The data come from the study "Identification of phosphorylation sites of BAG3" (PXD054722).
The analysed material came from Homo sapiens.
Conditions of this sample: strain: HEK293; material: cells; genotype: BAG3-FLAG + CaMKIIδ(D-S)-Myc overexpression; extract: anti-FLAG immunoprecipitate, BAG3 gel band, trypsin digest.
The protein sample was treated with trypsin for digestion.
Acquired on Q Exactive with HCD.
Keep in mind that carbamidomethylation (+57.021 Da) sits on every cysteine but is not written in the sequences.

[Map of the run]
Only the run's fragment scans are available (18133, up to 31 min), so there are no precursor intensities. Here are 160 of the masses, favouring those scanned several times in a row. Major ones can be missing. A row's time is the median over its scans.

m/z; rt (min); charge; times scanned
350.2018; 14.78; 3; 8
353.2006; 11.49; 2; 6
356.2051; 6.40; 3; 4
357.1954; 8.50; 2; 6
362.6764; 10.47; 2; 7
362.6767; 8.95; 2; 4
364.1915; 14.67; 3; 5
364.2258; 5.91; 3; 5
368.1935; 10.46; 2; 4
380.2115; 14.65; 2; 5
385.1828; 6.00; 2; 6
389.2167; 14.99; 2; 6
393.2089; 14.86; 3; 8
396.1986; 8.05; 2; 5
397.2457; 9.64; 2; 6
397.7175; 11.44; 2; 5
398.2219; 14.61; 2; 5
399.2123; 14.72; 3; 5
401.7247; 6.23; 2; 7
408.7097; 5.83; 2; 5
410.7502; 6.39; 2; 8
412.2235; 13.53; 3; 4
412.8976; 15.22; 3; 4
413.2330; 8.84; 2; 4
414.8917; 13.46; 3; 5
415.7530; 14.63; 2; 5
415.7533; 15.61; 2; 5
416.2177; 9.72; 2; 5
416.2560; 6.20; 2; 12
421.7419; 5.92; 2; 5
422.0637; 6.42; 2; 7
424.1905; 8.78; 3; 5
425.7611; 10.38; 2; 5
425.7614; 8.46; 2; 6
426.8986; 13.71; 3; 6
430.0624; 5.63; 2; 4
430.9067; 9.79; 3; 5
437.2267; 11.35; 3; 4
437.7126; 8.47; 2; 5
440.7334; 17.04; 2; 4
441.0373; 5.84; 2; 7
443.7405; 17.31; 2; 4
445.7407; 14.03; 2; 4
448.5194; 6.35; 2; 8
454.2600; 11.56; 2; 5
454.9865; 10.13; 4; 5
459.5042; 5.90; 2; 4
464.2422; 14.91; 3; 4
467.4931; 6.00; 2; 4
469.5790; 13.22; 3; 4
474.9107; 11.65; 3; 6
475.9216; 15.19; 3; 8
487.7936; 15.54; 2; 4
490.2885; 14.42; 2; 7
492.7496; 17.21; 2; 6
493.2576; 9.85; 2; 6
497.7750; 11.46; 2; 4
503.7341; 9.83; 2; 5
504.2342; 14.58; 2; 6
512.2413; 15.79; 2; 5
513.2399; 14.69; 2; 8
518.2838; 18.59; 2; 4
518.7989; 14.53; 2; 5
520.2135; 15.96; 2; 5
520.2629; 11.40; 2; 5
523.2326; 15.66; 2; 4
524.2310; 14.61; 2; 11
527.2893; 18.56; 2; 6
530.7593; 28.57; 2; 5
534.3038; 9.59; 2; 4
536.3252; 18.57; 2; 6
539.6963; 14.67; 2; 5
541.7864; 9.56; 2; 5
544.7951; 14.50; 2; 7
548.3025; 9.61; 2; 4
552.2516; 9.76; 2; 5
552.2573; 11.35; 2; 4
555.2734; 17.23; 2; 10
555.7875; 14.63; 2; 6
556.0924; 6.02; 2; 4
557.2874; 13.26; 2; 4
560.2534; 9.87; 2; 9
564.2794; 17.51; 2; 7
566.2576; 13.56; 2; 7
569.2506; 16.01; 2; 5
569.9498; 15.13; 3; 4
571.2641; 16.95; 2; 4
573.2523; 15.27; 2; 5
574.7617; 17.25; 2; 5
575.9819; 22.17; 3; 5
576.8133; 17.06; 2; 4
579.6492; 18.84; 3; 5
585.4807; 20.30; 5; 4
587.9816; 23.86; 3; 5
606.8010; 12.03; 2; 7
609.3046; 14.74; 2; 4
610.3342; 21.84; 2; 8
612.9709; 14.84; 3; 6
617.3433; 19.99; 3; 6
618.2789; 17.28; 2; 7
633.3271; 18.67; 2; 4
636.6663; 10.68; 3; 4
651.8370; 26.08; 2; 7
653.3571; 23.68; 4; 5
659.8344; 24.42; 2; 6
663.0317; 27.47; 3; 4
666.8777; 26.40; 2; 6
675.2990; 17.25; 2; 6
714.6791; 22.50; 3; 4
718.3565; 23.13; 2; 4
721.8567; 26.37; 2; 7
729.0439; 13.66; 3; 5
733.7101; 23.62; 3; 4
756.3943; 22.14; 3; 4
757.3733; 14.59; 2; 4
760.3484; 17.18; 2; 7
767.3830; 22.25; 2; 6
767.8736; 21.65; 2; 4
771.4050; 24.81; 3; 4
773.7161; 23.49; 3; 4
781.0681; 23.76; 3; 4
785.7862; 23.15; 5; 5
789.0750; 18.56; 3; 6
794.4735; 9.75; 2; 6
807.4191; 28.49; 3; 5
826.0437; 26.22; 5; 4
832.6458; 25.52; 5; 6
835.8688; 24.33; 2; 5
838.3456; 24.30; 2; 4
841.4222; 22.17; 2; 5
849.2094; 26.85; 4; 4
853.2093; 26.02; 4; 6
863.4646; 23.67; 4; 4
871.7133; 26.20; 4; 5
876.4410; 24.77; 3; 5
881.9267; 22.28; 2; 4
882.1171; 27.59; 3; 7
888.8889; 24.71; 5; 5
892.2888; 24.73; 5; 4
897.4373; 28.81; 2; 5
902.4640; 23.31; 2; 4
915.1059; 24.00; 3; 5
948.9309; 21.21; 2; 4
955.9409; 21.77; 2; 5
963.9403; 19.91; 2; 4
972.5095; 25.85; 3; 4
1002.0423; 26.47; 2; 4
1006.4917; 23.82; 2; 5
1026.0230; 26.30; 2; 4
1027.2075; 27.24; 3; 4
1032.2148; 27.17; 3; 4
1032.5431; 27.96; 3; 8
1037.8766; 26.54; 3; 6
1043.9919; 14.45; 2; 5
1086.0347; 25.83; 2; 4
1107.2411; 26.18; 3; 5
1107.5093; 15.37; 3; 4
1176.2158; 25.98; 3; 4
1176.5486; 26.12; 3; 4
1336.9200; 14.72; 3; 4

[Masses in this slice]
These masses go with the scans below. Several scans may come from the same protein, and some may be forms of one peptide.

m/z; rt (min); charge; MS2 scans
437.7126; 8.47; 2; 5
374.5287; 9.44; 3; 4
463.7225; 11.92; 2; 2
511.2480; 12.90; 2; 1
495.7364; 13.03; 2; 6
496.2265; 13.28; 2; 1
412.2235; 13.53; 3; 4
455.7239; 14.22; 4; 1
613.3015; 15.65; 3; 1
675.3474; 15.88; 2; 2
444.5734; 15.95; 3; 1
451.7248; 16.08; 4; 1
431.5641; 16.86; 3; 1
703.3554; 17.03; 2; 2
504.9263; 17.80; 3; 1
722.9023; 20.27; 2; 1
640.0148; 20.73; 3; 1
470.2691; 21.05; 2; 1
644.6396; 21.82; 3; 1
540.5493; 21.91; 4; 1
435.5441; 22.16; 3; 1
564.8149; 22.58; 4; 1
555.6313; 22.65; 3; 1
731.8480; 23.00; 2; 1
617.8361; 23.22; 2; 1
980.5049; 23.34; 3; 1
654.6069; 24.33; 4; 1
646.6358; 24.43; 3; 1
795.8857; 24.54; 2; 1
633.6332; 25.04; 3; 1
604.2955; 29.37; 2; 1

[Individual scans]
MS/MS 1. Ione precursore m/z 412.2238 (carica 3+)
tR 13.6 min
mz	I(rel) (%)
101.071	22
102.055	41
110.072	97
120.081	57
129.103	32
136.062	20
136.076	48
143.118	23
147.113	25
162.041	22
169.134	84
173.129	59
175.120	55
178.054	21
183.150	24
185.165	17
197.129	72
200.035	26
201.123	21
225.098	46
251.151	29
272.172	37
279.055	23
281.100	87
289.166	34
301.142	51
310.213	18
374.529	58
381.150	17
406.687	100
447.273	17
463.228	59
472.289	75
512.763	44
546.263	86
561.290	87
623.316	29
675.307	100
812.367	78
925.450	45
Candidates, best first:
1. IPVLHEGAENR: 0.99
Protein: BAG family molecular chaperone regulator 3 (BAG3, O95817)
Fragment assignments: 102.055 is imm E, 110.072 is imm H, 169.134 is int. PV-28, 175.120 is y1, 183.150 is a2, 197.129 is int. PV, 251.151 is int. LH, 289.166 is y2, 310.213 is b3, 374.529 is y10^3, 406.687 is y7^2, 447.273 is int. PVLH, 463.228 is y8^2, 512.763 is y9^2, 546.263 is y5, 561.290 is y10^2, 675.307 is y6, 812.367 is y7, 925.450 is y8

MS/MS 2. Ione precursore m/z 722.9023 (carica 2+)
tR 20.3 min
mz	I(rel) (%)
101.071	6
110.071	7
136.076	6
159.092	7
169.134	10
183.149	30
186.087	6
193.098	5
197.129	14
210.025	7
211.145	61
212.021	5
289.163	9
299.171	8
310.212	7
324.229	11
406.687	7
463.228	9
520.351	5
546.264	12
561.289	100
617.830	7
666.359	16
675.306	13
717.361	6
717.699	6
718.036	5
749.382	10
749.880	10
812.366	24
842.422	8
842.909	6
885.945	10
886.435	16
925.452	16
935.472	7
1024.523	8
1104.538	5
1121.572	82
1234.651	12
Compared with scan 1, this peptide measures about 210.14 Da heavier. The peaks in common include that scan's y2, y5, y6, y7, y7^2, y8, y8^2 and y10^2. Shifted by that mass, divided by the ion's charge: that scan's b3 to 520.351 (b5 here), y9^2 to 617.830 (y11^2 here).
Candidates, best first:
1. IPIPVLHEGAENR: 0.99
Protein: BAG family molecular chaperone regulator 3 (BAG3, O95817)
Fragment assignments: 110.071 is imm H, 169.134 is int. PV-28, 183.149 is a2, 197.129 is int. PV, 211.145 is b2, 289.163 is y2, 310.212 is int. IPV, 324.229 is b3, 406.687 is y7^2, 463.228 is y8^2, 520.351 is b5, 546.264 is y5, 561.289 is y10^2, 617.830 is y11^2, 666.359 is y12^2, 675.306 is y6, 812.366 is y7, 925.452 is y8, 1024.523 is y9, 1104.538 is y10-17, 1121.572 is y10, 1234.651 is y11

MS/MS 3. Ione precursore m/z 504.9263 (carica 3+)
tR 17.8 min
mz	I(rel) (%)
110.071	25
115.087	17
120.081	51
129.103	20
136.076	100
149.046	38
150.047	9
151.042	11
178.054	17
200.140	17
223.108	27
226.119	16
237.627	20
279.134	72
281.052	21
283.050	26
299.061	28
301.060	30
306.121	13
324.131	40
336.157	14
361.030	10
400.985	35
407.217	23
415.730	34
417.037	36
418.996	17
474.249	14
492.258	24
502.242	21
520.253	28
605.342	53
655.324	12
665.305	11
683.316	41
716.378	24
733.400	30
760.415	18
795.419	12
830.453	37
Candidates, best first:
1. EGHPVYPQLRPGY: 0.99
Protein: BAG family molecular chaperone regulator 3 (BAG3, O95817)
Fragment assignments: 110.071 is imm H, 136.076 is imm Y, 226.119 is int. PQ, 306.121 is b3-18, 324.131 is b3, 336.157 is y3, 407.217 is y7-17^2, 415.730 is y7^2, 474.249 is y4-18, 492.258 is y4, 502.242 is b5-18, 520.253 is b5, 605.342 is y5, 655.324 is a6, 665.305 is b6-18, 683.316 is b6, 716.378 is y6-17, 733.400 is y6, 830.453 is y7

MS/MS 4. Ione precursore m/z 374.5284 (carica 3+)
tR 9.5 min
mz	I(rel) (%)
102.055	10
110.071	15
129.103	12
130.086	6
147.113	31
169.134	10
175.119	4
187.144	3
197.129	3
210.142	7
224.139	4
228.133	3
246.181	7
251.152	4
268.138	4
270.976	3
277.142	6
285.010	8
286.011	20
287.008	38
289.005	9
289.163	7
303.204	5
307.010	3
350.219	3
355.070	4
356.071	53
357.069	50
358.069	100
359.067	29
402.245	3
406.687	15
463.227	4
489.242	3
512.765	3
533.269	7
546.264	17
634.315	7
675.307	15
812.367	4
Compared with scan 1, the neutral mass is about 113.09 Da lighter. Shared peaks include scan 1's y1, y2, y5, y6, y7, y7^2, y8^2 and y9^2. Shifted by that mass: scan 1's b3 to 197.129 (b2 here).
Candidates, best first:
1. PVLHEGAENR: 0.99
Protein: BAG family molecular chaperone regulator 3 (BAG3, O95817)
Fragment assignments: 102.055 is imm E, 110.071 is imm H, 169.134 is a2, 175.119 is y1, 197.129 is b2, 224.139 is b4^2, 289.163 is y2, 406.687 is y7^2, 463.227 is y8^2, 489.242 is y4, 512.765 is y9^2, 546.264 is y5, 675.307 is y6, 812.367 is y7

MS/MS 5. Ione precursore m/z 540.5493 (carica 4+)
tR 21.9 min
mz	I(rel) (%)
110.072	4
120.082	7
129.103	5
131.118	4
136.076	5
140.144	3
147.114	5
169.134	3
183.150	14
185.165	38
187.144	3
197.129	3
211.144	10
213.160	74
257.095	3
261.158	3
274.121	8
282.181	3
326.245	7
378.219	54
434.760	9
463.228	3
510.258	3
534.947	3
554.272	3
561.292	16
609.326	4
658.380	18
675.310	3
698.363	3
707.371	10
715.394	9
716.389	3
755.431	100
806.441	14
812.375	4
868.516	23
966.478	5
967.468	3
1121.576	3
Against scan 2, the neutral mass is about 714.38 Da heavier. Shared peaks include that scan's y6, y7, y8^2, y10 and y10^2.
Candidates, best first:
1. QLRPGYIPIPVLHEGAENR: 0.90
Protein: BAG family molecular chaperone regulator 3 (BAG3, O95817)
Fragment assignments: 110.072 is imm H, 136.076 is imm Y, 463.228 is y8^2, 561.292 is y10^2, 609.326 is y11-17^2, 675.310 is y6, 698.363 is b6-17, 715.394 is b6, 812.375 is y7, 1121.576 is y10

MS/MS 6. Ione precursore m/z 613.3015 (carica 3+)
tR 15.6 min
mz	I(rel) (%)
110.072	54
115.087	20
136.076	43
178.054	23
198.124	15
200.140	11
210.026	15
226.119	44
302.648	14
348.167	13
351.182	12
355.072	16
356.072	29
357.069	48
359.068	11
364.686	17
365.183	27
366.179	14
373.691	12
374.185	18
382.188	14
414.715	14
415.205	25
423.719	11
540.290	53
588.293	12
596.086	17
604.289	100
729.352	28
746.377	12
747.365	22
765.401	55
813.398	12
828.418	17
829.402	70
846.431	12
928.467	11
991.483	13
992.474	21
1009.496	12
Candidates, best first:
1. Q[+0.9840]VHPFHVYPQPGM[+15.9949]QR: 0.80
Protein: BAG family molecular chaperone regulator 3 (BAG3, O95817), if the peptide is right
Fragment assignments: 110.072 is imm H, 136.076 is imm Y, 198.124 is int. PQ-28, 226.119 is int. PQ, 302.648 is y5^2, 348.167 is b3-18, 365.183 is b6-18^2, 366.179 is b3, 374.185 is b6^2, 382.188 is int. HPF, 414.715 is b7-18^2, 415.205 is y7^2, 423.719 is b7^2, 540.290 is y5-64, 604.289 is y5, 729.352 is b6-18, 747.365 is b6, 765.401 is y7-64, 828.418 is b7-18, 829.402 is y7, 846.431 is b7, 928.467 is y8-64, 991.483 is b8-18, 992.474 is y8, 1009.496 is b8

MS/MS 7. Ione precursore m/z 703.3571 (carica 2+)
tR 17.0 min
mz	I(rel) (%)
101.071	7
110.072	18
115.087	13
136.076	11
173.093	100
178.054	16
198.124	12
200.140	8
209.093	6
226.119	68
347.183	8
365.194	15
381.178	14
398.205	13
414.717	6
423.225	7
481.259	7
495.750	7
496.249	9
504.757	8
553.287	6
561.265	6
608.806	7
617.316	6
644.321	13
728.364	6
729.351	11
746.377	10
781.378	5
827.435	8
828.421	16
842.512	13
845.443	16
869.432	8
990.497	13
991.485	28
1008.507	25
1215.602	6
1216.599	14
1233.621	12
Candidates, best first:
1. QVHPFHVYPQPG: 0.99
Protein: BAG family molecular chaperone regulator 3 (BAG3, O95817)
Fragment assignments: 101.071 is a1, 110.072 is imm H, 136.076 is imm Y, 173.093 is y2, 198.124 is int. PQ-28, 200.140 is a2, 226.119 is int. PQ, 347.183 is b3-18, 365.194 is b3, 381.178 is y4-17, 398.205 is y4, 414.717 is b7-17^2, 423.225 is b7^2, 481.259 is int. VHPF, 495.750 is b8-18^2, 496.249 is b8-17^2, 504.757 is b8^2, 553.287 is b9^2, 561.265 is y5, 608.806 is b10-17^2, 617.316 is b10^2, 644.321 is int. PFHVY, 728.364 is b6-18, 729.351 is b6-17, 746.377 is b6, 827.435 is b7-18, 828.421 is b7-17, 845.443 is b7, 990.497 is b8-18, 991.485 is b8-17, 1008.507 is b8, 1215.602 is b10-18, 1216.599 is b10-17, 1233.621 is b10

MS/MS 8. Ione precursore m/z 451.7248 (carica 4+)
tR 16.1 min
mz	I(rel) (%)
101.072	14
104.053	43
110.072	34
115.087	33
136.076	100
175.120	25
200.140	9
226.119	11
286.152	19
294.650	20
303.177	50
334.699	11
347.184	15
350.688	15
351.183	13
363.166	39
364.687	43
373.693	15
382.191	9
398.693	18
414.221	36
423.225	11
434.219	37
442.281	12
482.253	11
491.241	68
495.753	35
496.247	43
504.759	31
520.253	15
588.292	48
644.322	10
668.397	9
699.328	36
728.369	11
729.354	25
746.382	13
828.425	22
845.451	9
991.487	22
Candidates, best first:
1. [-17.0265]-QVHPFHVYPQPGMQR: 0.99
Protein: BAG family molecular chaperone regulator 3 (BAG3, O95817)
Fragment assignments: 101.072 is imm Q, 104.053 is imm M, 110.072 is imm H, 136.076 is imm Y, 175.120 is y1, 226.119 is int. PQ, 286.152 is y2-17, 294.650 is y5^2, 303.177 is y2, 382.191 is int. HPF, 398.693 is y7-17^2, 434.219 is y3, 491.241 is y4, 496.247 is b8^2, 588.292 is y5, 644.322 is int. PFHVY, 699.328 is y6-17, 729.354 is b6, 828.425 is b7, 991.487 is b8

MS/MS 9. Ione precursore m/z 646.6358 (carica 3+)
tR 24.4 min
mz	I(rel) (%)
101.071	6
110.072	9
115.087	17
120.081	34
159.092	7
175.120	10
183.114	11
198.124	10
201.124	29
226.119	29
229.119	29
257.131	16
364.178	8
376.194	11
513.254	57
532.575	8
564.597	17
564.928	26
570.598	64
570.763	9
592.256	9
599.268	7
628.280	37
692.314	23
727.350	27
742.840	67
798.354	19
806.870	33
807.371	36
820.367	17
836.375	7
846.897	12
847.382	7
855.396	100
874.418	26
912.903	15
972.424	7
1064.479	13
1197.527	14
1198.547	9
Candidates, best first: no peptide assigned

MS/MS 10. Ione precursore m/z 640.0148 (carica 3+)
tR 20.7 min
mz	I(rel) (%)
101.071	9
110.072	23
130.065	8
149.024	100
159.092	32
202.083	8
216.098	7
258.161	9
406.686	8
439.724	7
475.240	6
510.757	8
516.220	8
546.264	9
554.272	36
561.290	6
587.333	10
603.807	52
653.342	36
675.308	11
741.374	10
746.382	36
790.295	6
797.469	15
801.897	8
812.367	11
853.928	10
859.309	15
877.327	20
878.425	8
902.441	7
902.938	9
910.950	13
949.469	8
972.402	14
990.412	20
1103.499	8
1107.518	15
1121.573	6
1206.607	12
Against scan 5, the neutral mass is about 241.15 Da lighter. Recurring here: that scan's y6, y7, y10 and y10^2.
Candidates, best first:
1. RPGYIPIPVLHEGAENR: 0.90
Protein: BAG family molecular chaperone regulator 3 (BAG3, O95817)
Fragment assignments: 110.072 is imm H, 406.686 is y7^2, 546.264 is y5, 561.290 is y10^2, 587.333 is b5, 675.308 is y6, 797.469 is b7, 812.367 is y7, 1121.573 is y10

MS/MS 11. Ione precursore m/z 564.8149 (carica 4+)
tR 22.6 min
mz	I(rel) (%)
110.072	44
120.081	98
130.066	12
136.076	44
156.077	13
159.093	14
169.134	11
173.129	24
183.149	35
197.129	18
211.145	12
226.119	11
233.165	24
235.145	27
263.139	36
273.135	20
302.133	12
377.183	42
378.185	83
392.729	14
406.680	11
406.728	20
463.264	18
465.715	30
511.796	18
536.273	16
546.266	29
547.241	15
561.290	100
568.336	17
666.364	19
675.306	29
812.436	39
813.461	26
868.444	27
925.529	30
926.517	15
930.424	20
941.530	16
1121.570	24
Compared with scan 5, this peptide measures about 97.06 Da heavier. Recurring here: scan 5's y6, y10 and y10^2.
Candidates, best first:
1. PQLRPGYIPIPVLHEGAENR: 0.90
Protein: BAG family molecular chaperone regulator 3 (BAG3, O95817)
Fragment assignments: 110.072 is imm H, 136.076 is imm Y, 169.134 is int. PV-28, 183.149 is int. IP-28, 197.129 is int. PV, 211.145 is int. IP, 226.119 is b2, 406.680 is y7^2, 406.728 is b7^2, 463.264 is b8^2, 511.796 is b9^2, 546.266 is y5, 561.290 is y10^2, 568.336 is b10^2, 666.364 is y12^2, 675.306 is y6, 812.436 is b7, 925.529 is b8, 1121.570 is y10

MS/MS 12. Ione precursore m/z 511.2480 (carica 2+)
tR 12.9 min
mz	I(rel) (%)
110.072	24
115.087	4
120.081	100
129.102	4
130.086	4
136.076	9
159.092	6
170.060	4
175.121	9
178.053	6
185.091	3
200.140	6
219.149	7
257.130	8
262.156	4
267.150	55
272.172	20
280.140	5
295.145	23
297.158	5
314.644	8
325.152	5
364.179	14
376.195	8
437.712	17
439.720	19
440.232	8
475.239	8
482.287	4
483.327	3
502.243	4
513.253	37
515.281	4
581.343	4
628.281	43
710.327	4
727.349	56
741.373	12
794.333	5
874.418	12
Candidates, best first:
1. FFVDHNSR: 0.99
Protein: BAG family molecular chaperone regulator 3 (BAG3, O95817) (or a close relative)
Fragment assignments: 110.072 is imm H, 120.081 is imm F, 175.121 is y1, 257.130 is y4^2, 267.150 is a2, 295.145 is b2, 314.644 is y5^2, 364.179 is y6^2, 376.195 is y3, 437.712 is y7^2, 502.243 is p-18^2, 513.253 is y4, 628.281 is y5, 710.327 is y6-17, 727.349 is y6, 874.418 is y7

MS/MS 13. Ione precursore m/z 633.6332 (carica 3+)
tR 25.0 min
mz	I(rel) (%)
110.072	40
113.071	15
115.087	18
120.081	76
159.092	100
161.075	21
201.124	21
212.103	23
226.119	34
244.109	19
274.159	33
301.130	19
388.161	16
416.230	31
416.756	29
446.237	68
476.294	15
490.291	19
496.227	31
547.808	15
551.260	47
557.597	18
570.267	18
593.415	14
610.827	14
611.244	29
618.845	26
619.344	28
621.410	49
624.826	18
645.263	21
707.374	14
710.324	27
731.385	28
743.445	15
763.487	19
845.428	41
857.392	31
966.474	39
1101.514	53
Candidates, best first:
1. IDPQTGWPFFVDHN[-17.0265]SR: 0.35
Protein: BAG family molecular chaperone regulator 3 (BAG3, O95817), if the peptide is right
Fragment assignments: 110.072 is imm H, 120.081 is imm F, 159.092 is imm W, 201.124 is a2, 496.227 is y4, 551.260 is y9^2, 557.597 is y14^3, 570.267 is int. PQTGW, 710.324 is y6, 857.392 is y7, 1101.514 is y9

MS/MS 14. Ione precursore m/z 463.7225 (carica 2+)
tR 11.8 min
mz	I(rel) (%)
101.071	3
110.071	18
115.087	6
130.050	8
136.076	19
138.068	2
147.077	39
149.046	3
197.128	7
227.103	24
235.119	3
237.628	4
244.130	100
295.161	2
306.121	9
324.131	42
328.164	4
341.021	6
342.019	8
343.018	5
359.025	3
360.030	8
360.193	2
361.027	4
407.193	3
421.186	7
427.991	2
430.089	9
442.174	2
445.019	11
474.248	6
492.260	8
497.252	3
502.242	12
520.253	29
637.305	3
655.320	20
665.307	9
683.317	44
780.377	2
Against scan 3, the neutral mass is about 586.33 Da lighter. The peaks in common include scan 3's b3, b5 and b6. Moved by the same mass: that scan's y6 to 147.077 (y1 here), y7 to 244.130 (y2 here).
Candidates, best first:
1. EGHPVYPQ: 0.98
Protein: BAG family molecular chaperone regulator 3 (BAG3, O95817)
Fragment assignments: 101.071 is imm Q, 110.071 is imm H, 130.050 is y1-17, 136.076 is imm Y, 147.077 is y1, 197.128 is int. PV, 227.103 is y2-17, 235.119 is int. HP, 244.130 is y2, 306.121 is b3-18, 324.131 is b3, 360.193 is int. PVY, 407.193 is y3, 421.186 is b4, 492.260 is a5, 497.252 is int. HPVY, 502.242 is b5-18, 520.253 is b5, 655.320 is a6, 665.307 is b6-18, 683.317 is b6, 780.377 is b7

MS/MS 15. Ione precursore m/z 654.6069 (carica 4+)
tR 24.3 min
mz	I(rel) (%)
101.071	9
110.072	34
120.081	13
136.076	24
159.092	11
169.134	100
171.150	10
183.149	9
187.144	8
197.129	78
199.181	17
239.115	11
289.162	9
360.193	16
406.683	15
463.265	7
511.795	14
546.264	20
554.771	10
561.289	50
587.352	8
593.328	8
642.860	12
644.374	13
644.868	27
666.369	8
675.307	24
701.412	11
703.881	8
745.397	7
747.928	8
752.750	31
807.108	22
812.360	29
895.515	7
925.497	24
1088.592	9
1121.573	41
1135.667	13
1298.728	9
Relative to scan 11, this peptide measures about 359.17 Da heavier. Shared peaks include that scan's y5, y6, y7^2, y10 and y10^2. Shifted by that mass, divided by the ion's charge: scan 11's b8^2 to 642.860 (b11^2 here), b10^2 to 747.928 (b13^2 here).
Candidates, best first:
1. PVYPQLRPGYIPIPVLHEGAENR: 0.90
Protein: BAG family molecular chaperone regulator 3 (BAG3, O95817)
Fragment assignments: 101.071 is imm Q, 110.072 is imm H, 136.076 is imm Y, 169.134 is a2, 197.129 is b2, 289.162 is y2, 360.193 is b3, 406.683 is y7^2, 546.264 is y5, 561.289 is y10^2, 642.860 is b11^2, 675.307 is y6, 747.928 is b13^2, 752.750 is y20^3, 807.108 is y21^3, 812.360 is y7, 1121.573 is y10

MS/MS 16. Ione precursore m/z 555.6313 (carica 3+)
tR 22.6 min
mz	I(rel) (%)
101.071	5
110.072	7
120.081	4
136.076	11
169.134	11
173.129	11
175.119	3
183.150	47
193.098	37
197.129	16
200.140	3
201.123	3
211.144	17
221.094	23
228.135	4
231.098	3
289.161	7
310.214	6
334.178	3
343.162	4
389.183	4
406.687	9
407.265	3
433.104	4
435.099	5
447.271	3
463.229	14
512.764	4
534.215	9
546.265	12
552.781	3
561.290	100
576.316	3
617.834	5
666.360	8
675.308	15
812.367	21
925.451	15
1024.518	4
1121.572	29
Compared with scan 2, this peptide measures about 220.08 Da heavier. The peaks in common include scan 2's y7^2, y8, y8^2, y9, y10, y10^2, y11^2 and y12^2.
Candidates, best first:
1. GYIPIPVLHEGAENR: 0.99
Protein: BAG family molecular chaperone regulator 3 (BAG3, O95817)
Fragment assignments: 110.072 is imm H, 136.076 is imm Y, 169.134 is int. PV-28, 175.119 is y1, 183.150 is int. IP-28, 193.098 is a2, 197.129 is int. PV, 211.144 is int. IP, 221.094 is b2, 289.161 is y2, 310.214 is int. IPV, 334.178 is b3, 406.687 is y7^2, 407.265 is int. PIPV, 447.271 is int. PVLH, 463.229 is y8^2, 512.764 is y9^2, 546.265 is y5, 552.781 is y10-17^2, 561.290 is y10^2, 576.316 is int. PVLHE, 617.834 is y11^2, 666.360 is y12^2, 675.308 is y6, 812.367 is y7, 925.451 is y8, 1024.518 is y9, 1121.572 is y10

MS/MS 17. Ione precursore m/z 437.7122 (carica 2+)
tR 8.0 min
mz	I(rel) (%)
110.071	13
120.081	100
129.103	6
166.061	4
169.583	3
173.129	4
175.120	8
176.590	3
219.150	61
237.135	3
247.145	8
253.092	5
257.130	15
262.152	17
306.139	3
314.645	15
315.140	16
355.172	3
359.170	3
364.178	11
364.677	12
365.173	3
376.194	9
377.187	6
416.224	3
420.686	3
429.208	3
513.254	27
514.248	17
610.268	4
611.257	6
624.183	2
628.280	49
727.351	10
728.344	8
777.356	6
Against scan 12, the neutral mass is about 147.07 Da lighter. Shared peaks include that scan's y1, y3, y4, y4^2, y5, y5^2, y6 and y6^2.
Candidates, best first:
1. FVDHNSR: 0.99
Protein: BAG family molecular chaperone regulator 3 (BAG3, O95817) (or a close relative)
Fragment assignments: 110.071 is imm H, 120.081 is imm F, 175.120 is y1, 219.150 is a2, 247.145 is b2, 253.092 is int. DH, 257.130 is y4^2, 262.152 is y2, 314.645 is y5^2, 355.172 is y6-18^2, 359.170 is y3-17, 364.178 is y6^2, 376.194 is y3, 513.254 is y4, 610.268 is y5-18, 611.257 is y5-17, 628.280 is y5, 727.351 is y6

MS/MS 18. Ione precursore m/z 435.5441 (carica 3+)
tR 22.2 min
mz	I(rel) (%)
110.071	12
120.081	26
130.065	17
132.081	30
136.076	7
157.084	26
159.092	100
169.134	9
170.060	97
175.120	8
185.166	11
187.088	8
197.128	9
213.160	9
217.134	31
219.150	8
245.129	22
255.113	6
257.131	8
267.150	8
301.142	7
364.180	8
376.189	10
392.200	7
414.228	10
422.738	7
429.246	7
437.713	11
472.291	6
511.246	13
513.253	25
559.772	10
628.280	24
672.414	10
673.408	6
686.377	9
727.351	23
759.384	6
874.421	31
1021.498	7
Relative to scan 12, the neutral mass is about 283.13 Da heavier. Recurring here: scan 12's y3, y4, y4^2, y5, y6, y6^2, y7 and y7^2.
Candidates, best first:
1. WPFFVDHNSR: 0.99
Protein: BAG family molecular chaperone regulator 3 (BAG3, O95817)
Fragment assignments: 110.071 is imm H, 120.081 is imm F, 159.092 is imm W, 175.120 is y1, 245.129 is y2-17, 257.131 is y4^2, 364.180 is y6^2, 376.189 is y3, 392.200 is int. PFF, 437.713 is y7^2, 511.246 is y8^2, 513.253 is y4, 559.772 is y9^2, 628.280 is y5, 727.351 is y6, 874.421 is y7, 1021.498 is y8

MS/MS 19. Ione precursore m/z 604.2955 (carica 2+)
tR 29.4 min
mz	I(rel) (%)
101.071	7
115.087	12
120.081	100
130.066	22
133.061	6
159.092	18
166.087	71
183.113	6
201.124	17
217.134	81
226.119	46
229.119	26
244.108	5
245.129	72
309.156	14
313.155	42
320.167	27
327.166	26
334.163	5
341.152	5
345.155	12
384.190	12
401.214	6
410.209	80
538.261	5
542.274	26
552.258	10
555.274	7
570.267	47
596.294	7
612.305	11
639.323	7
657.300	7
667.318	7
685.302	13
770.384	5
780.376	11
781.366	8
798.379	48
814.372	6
Candidates, best first:
1. IDPQTGWPFF: 0.99
Protein: BAG family molecular chaperone regulator 3 (BAG3, O95817)
Fragment assignments: 101.071 is imm Q, 120.081 is imm F, 159.092 is imm W, 166.087 is y1, 201.124 is a2, 217.134 is int. PF-28, 226.119 is int. PQ, 229.119 is b2, 244.108 is int. GW, 245.129 is int. PF, 309.156 is int. PQT-18, 313.155 is y2, 327.166 is int. PQT, 345.155 is int. TGW, 384.190 is int. PQTG, 410.209 is y3, 555.274 is b5, 570.267 is int. PQTGW, 596.294 is y4, 612.305 is b6, 667.318 is int. PQTGWP, 770.384 is a7, 780.376 is b7-18, 798.379 is b7

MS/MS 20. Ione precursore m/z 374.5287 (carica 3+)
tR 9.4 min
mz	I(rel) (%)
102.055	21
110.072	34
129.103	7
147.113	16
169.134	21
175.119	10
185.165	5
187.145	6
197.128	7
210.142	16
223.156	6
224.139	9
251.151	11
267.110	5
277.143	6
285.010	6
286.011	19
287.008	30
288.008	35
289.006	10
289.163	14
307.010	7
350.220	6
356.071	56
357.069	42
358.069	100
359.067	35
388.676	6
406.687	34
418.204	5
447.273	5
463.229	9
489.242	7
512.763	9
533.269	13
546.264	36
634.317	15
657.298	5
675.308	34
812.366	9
The same precursor as scan 4 and at about the same time. The peaks in common include scan 4's y2, y4, y5, y6, y7, y7^2, y8^2 and y9^2.
Candidates, best first:
1. PVLHEGAENR: 0.99
Protein: BAG family molecular chaperone regulator 3 (BAG3, O95817)
Fragment assignments: 102.055 is imm E, 110.072 is imm H, 169.134 is a2, 175.119 is y1, 197.128 is b2, 224.139 is b4^2, 289.163 is y2, 350.220 is int. VLH, 406.687 is y7^2, 418.204 is y3, 447.273 is b4, 463.229 is y8^2, 489.242 is y4, 512.763 is y9^2, 546.264 is y5, 657.298 is y6-18, 675.308 is y6, 812.366 is y7

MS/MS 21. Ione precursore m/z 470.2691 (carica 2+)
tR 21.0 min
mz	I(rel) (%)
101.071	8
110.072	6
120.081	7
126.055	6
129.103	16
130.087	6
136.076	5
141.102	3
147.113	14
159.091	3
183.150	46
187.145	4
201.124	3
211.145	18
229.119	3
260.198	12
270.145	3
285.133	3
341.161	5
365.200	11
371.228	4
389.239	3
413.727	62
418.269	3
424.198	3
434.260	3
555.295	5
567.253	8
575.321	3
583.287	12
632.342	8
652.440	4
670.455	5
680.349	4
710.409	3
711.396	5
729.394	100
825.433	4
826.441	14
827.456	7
Candidates, best first:
1. LPPGWEIK: 0.99
Protein: BAG family molecular chaperone regulator 3 (BAG3, O95817)
Fragment assignments: 129.103 is y1-18, 130.087 is y1-17, 147.113 is y1, 159.091 is imm W, 183.150 is a2, 211.145 is b2, 260.198 is y2, 341.161 is int. PGW, 365.200 is y6^2, 371.228 is y3-18, 389.239 is y3, 413.727 is y7^2, 575.321 is y4, 583.287 is int. PGWEI, 632.342 is y5, 729.394 is y6, 826.441 is y7

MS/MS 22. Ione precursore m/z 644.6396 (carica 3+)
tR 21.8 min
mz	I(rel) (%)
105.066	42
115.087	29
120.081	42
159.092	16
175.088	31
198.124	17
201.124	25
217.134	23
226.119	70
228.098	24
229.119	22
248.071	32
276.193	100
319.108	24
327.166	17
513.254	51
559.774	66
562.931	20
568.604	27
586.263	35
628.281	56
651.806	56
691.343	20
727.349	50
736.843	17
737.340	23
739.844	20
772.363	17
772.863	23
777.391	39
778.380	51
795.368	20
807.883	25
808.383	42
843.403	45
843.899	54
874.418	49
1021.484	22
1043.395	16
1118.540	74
Against scan 18, this peptide measures about 627.29 Da heavier. Recurring here: scan 18's y4, y5, y6, y7, y8 and y9^2.
Candidates, best first:
1. IDPQTGW[+15.9949]PFFVDHNSR: 0.70
Protein: BAG family molecular chaperone regulator 3 (BAG3, O95817), if the peptide is right
Fragment assignments: 120.081 is imm F, 159.092 is imm W, 198.124 is int. PQ-28, 201.124 is a2, 226.119 is int. PQ, 229.119 is b2, 327.166 is int. PQT, 513.254 is y4, 559.774 is y9^2, 568.604 is y14^3, 586.263 is int. PQTGW[+15.9949], 628.281 is y5, 651.806 is y10-18^2, 727.349 is y6, 739.844 is y12^2, 795.368 is y13-17^2, 843.403 is y14-18^2, 843.899 is y14-18^2+i, 874.418 is y7, 1021.484 is y8, 1118.540 is y9

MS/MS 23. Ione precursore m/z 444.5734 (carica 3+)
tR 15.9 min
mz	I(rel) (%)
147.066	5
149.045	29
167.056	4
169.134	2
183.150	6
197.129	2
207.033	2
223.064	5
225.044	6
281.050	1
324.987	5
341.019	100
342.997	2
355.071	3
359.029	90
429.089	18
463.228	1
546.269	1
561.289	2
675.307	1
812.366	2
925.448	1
Relative to scan 1, this peptide measures about 97.05 Da heavier. Shared peaks include that scan's y5, y6, y7, y8, y8^2 and y10^2.
Candidates, best first:
1. PIPVLHEGAENR: 0.90
Protein: BAG family molecular chaperone regulator 3 (BAG3, O95817)
Fragment assignments: 183.150 is a2, 463.228 is y8^2, 546.269 is y5, 561.289 is y10^2, 675.307 is y6, 812.366 is y7, 925.448 is y8

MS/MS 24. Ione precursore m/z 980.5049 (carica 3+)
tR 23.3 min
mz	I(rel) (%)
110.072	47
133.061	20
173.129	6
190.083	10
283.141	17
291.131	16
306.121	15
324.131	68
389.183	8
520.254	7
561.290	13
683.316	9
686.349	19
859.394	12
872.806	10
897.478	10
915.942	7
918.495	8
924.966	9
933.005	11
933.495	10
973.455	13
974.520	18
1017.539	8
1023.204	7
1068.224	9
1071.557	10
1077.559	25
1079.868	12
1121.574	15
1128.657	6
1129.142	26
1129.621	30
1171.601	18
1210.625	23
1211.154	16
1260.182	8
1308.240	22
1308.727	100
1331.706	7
Compared with scan 3, this peptide measures about 1426.74 Da heavier. The peaks in common include that scan's b3, b5 and b6.
Candidates, best first:
1. EGHPVYPQ[+0.9840]LRPGYIPIPVLHEGAENR: 0.50
Protein: BAG family molecular chaperone regulator 3 (BAG3, O95817), if the peptide is right
Fragment assignments: 110.072 is imm H, 306.121 is b3-18, 324.131 is b3, 520.254 is b5, 561.290 is y10^2, 683.316 is b6, 872.806 is y23^3, 918.495 is y24^3, 974.520 is p-18^3, 1121.574 is y10, 1260.182 is y22^2, 1331.706 is y12

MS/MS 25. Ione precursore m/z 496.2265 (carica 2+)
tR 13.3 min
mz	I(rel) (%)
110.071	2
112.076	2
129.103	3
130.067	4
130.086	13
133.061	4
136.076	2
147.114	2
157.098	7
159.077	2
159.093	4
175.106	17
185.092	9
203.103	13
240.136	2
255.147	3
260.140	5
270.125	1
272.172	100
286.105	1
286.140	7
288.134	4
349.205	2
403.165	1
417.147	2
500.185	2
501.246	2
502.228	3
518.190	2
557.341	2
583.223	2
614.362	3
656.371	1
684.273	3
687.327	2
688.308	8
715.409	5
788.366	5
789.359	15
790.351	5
Candidates, best first:
1. TTTWN[+0.9840]DPR: 0.95
Protein: BAG family molecular chaperone regulator 3 (BAG3, O95817)
Fragment assignments: 159.093 is imm W, 175.106 is a2, 185.092 is b2-18, 203.103 is b2, 255.147 is y2-17, 260.140 is int. TW-28, 270.125 is int. TW-18, 272.172 is y2, 286.140 is b3-18, 288.134 is int. TW, 403.165 is int. TWN[+0.9840], 502.228 is y4, 518.190 is int. TWN[+0.9840]D, 688.308 is y5, 789.359 is y6

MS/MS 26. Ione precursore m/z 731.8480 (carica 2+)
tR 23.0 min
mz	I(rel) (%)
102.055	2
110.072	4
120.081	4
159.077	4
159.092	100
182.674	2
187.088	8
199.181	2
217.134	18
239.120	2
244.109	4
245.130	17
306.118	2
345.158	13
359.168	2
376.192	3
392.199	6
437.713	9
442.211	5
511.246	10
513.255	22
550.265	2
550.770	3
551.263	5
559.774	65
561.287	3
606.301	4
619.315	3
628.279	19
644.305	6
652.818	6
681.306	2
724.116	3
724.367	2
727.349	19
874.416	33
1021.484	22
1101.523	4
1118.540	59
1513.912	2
Compared with scan 18, the neutral mass is about 158.07 Da heavier. Shared peaks include that scan's y4, y5, y6, y7, y7^2, y8, y8^2 and y9^2.
Candidates, best first:
1. TGWPFFVDHNSR: 0.99
Protein: BAG family molecular chaperone regulator 3 (BAG3, O95817)
Fragment assignments: 110.072 is imm H, 120.081 is imm F, 159.077 is b2, 159.092 is imm W, 217.134 is int. PF-28, 244.109 is int. GW, 245.130 is int. PF, 345.158 is b3, 359.168 is y3-17, 376.192 is y3, 392.199 is int. PFF, 437.713 is y7^2, 442.211 is b4, 511.246 is y8^2, 513.255 is y4, 550.770 is y9-18^2, 551.263 is y9-17^2, 559.774 is y9^2, 628.279 is y5, 644.305 is y10-17^2, 652.818 is y10^2, 727.349 is y6, 874.416 is y7, 1021.484 is y8, 1101.523 is y9-17, 1118.540 is y9

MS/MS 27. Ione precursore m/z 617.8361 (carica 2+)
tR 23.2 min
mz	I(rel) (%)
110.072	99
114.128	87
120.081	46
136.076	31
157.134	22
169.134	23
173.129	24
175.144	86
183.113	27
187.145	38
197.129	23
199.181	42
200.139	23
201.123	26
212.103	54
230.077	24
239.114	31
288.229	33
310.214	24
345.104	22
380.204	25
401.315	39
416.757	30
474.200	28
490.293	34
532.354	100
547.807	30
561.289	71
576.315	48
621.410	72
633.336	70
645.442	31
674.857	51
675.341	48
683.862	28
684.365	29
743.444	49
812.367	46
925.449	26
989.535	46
Candidates, best first:
1. IPVLHEGAENR: 0.40
Protein: BAG family molecular chaperone regulator 3 (BAG3, O95817), if the peptide is right
Fragment assignments: 110.072 is imm H, 310.214 is b3, 561.289 is y10^2, 812.367 is y7, 925.449 is y8

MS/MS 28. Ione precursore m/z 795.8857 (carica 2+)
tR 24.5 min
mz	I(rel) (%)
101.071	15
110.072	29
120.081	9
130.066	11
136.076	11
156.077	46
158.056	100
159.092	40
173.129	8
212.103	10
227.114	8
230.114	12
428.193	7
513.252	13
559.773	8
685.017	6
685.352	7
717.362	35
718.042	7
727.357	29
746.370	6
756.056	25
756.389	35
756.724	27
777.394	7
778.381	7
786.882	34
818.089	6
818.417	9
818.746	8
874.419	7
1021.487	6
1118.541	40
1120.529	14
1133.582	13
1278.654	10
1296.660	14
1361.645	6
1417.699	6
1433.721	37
Compared with scan 26, the neutral mass is about 128.08 Da heavier. Recurring here: that scan's y4, y6, y7, y8, y9 and y9^2.
Candidates, best first:
1. QTGWPFFVDHNSR: 0.90
Protein: BAG family molecular chaperone regulator 3 (BAG3, O95817)
Fragment assignments: 101.071 is a1, 110.072 is imm H, 120.081 is imm F, 159.092 is imm W, 212.103 is b2-18, 230.114 is b2, 513.252 is y4, 559.773 is y9^2, 727.357 is y6, 874.419 is y7, 1021.487 is y8, 1118.541 is y9, 1361.645 is y11

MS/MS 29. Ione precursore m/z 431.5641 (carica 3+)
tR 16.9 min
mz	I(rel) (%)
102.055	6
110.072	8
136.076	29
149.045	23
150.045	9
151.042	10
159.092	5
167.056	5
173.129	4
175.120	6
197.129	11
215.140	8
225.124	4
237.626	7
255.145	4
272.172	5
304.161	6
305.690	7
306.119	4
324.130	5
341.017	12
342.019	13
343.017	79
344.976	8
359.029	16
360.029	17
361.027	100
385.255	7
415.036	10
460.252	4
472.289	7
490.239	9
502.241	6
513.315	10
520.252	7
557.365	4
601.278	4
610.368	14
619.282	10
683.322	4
Relative to scan 3, the neutral mass is about 220.09 Da lighter. Recurring here: scan 3's b3, b5 and b6. Shifted by that mass, divided by the ion's charge: that scan's y4 to 272.172 (y2 here), y5 to 385.255 (y3 here), y6 to 513.315 (y4 here), y7 to 610.368 (y5 here), y7^2 to 305.690 (y5^2 here).
Candidates, best first:
1. EGHPVYPQLRP: 0.99
Protein: BAG family molecular chaperone regulator 3 (BAG3, O95817)
Fragment assignments: 102.055 is a1, 110.072 is imm H, 136.076 is imm Y, 255.145 is y2-17, 272.172 is y2, 305.690 is y5^2, 306.119 is b3-18, 324.130 is b3, 385.255 is y3, 502.241 is b5-18, 513.315 is y4, 520.252 is b5, 610.368 is y5, 683.322 is b6

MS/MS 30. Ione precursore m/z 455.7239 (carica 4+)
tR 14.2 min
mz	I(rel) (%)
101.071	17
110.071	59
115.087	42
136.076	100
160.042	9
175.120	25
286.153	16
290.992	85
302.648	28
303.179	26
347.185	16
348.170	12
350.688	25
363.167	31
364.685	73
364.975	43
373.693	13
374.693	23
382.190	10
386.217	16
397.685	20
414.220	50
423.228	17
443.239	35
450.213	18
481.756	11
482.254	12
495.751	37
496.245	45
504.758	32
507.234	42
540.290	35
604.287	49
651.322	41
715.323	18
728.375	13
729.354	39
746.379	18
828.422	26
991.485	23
Against scan 8, this peptide measures about 16.00 Da heavier. Recurring here: scan 8's b6, b7, b8, b8^2, y1 and y2. Shifted by that mass, divided by the ion's charge: scan 8's y3 to 450.213, y4 to 507.234, y5 to 604.287, y5^2 to 302.648.
Candidates, best first:
1. [-17.0265]-QVHPFHVYPQPGM[+15.9949]QR: 0.99
Protein: BAG family molecular chaperone regulator 3 (BAG3, O95817)
Fragment assignments: 101.071 is imm Q, 110.071 is imm H, 136.076 is imm Y, 175.120 is y1, 286.153 is y2-17, 302.648 is y5^2, 303.179 is y2, 348.170 is b3, 382.190 is int. HPF, 386.217 is y3-64, 443.239 is y4-64, 450.213 is y3, 496.245 is b8^2, 507.234 is y4, 540.290 is y5-64, 604.287 is y5, 715.323 is y6-17, 729.354 is b6, 828.422 is b7, 991.485 is b8

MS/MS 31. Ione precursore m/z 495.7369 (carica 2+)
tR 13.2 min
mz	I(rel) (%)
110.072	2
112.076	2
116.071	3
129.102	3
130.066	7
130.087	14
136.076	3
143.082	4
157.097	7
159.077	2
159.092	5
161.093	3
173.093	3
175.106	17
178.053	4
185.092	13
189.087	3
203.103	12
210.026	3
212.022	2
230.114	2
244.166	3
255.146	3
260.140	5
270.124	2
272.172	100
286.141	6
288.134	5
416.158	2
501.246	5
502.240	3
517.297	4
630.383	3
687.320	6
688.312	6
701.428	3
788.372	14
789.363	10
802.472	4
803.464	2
Compared with scan 25, the neutral mass is about 0.98 Da lighter. Recurring here: that scan's b2 and y2. Moved by the same mass: that scan's y4 to 501.246, y5 to 687.320, y6 to 788.372.
Candidates, best first:
1. TTTWNDPR: 0.98
Protein: BAG family molecular chaperone regulator 3 (BAG3, O95817)
Fragment assignments: 159.092 is imm W, 175.106 is a2, 185.092 is b2-18, 203.103 is b2, 255.146 is y2-17, 260.140 is int. TW-28, 270.124 is int. TW-18, 272.172 is y2, 286.141 is b3-18, 288.134 is int. TW, 416.158 is int. WND, 501.246 is y4, 687.320 is y5, 788.372 is y6

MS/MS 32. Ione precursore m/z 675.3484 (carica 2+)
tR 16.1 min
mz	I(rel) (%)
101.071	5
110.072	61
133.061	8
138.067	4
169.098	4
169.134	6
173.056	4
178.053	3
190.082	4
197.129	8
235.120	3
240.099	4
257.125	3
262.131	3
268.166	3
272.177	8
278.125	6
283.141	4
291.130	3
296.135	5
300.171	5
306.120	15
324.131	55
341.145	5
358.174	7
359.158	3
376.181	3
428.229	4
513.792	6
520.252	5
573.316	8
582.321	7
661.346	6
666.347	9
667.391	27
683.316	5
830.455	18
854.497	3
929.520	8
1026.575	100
Relative to scan 29, the neutral mass is about 57.01 Da heavier. Recurring here: that scan's b3, b5 and b6. Shifted by that mass: that scan's y5 to 667.391 (y6 here).
Candidates, best first:
1. EGHPVYPQLRPG: 0.85
Protein: BAG family molecular chaperone regulator 3 (BAG3, O95817)
Fragment assignments: 101.071 is imm Q, 110.072 is imm H, 169.134 is int. PV-28, 197.129 is int. PV, 235.120 is int. HP, 296.135 is a3, 306.120 is b3-18, 324.131 is b3, 513.792 is y9^2, 520.252 is b5, 582.321 is y10^2, 666.347 is p-18^2, 667.391 is y6, 683.316 is b6, 830.455 is y7, 929.520 is y8, 1026.575 is y9

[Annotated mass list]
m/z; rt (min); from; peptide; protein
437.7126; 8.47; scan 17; FVDHNSR; BAG3 (or a close relative)
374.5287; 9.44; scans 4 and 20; PVLHEGAENR; BAG3
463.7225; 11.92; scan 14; EGHPVYPQ; BAG3
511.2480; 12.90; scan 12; FFVDHNSR; BAG3 (or a close relative)
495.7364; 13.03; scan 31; TTTWNDPR; BAG3
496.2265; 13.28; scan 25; TTTWN[+0.9840]DPR; BAG3
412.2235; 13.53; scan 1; IPVLHEGAENR; BAG3
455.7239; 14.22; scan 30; [-17.0265]-QVHPFHVYPQPGM[+15.9949]QR; BAG3
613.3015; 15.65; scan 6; Q[+0.9840]VHPFHVYPQPGM[+15.9949]QR (uncertain); BAG3, if the peptide is right
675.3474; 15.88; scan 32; EGHPVYPQLRPG; BAG3
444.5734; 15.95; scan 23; PIPVLHEGAENR; BAG3
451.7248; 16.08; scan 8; [-17.0265]-QVHPFHVYPQPGMQR; BAG3
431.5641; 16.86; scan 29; EGHPVYPQLRP; BAG3
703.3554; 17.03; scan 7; QVHPFHVYPQPG; BAG3
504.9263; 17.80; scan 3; EGHPVYPQLRPGY; BAG3
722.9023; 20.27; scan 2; IPIPVLHEGAENR; BAG3
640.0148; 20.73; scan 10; RPGYIPIPVLHEGAENR; BAG3
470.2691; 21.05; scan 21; LPPGWEIK; BAG3
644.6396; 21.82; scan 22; IDPQTGW[+15.9949]PFFVDHNSR (uncertain); BAG3, if the peptide is right
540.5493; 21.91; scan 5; QLRPGYIPIPVLHEGAENR; BAG3
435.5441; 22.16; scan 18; WPFFVDHNSR; BAG3
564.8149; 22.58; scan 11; PQLRPGYIPIPVLHEGAENR; BAG3
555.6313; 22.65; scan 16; GYIPIPVLHEGAENR; BAG3
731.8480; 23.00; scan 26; TGWPFFVDHNSR; BAG3
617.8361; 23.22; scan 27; IPVLHEGAENR (only a guess); BAG3, if the peptide is right
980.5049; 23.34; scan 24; EGHPVYPQ[+0.9840]LRPGYIPIPVLHEGAENR (uncertain); BAG3, if the peptide is right
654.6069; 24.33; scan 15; PVYPQLRPGYIPIPVLHEGAENR; BAG3
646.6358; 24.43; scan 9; no label; -
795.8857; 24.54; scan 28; QTGWPFFVDHNSR; BAG3
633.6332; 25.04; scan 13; IDPQTGWPFFVDHN[-17.0265]SR (only a guess); BAG3, if the peptide is right
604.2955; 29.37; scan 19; IDPQTGWPFF; BAG3

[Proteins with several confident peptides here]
- Scans 1, 2, 3, 4, 5, 7, 8, 10, 11, 12, 14, 15, 16, 17, 18, 19, 20, 21, 23, 25, 26, 28, 29, 30, 31 and 32: 23 peptides of BAG family molecular chaperone regulator 3 (BAG3, O95817). These scans cover residues 22-53 and 81-121 of its 575 residues. 2 of the peptides could also come from a close relative. Scans 6, 13, 22, 24 and 27 may belong here too.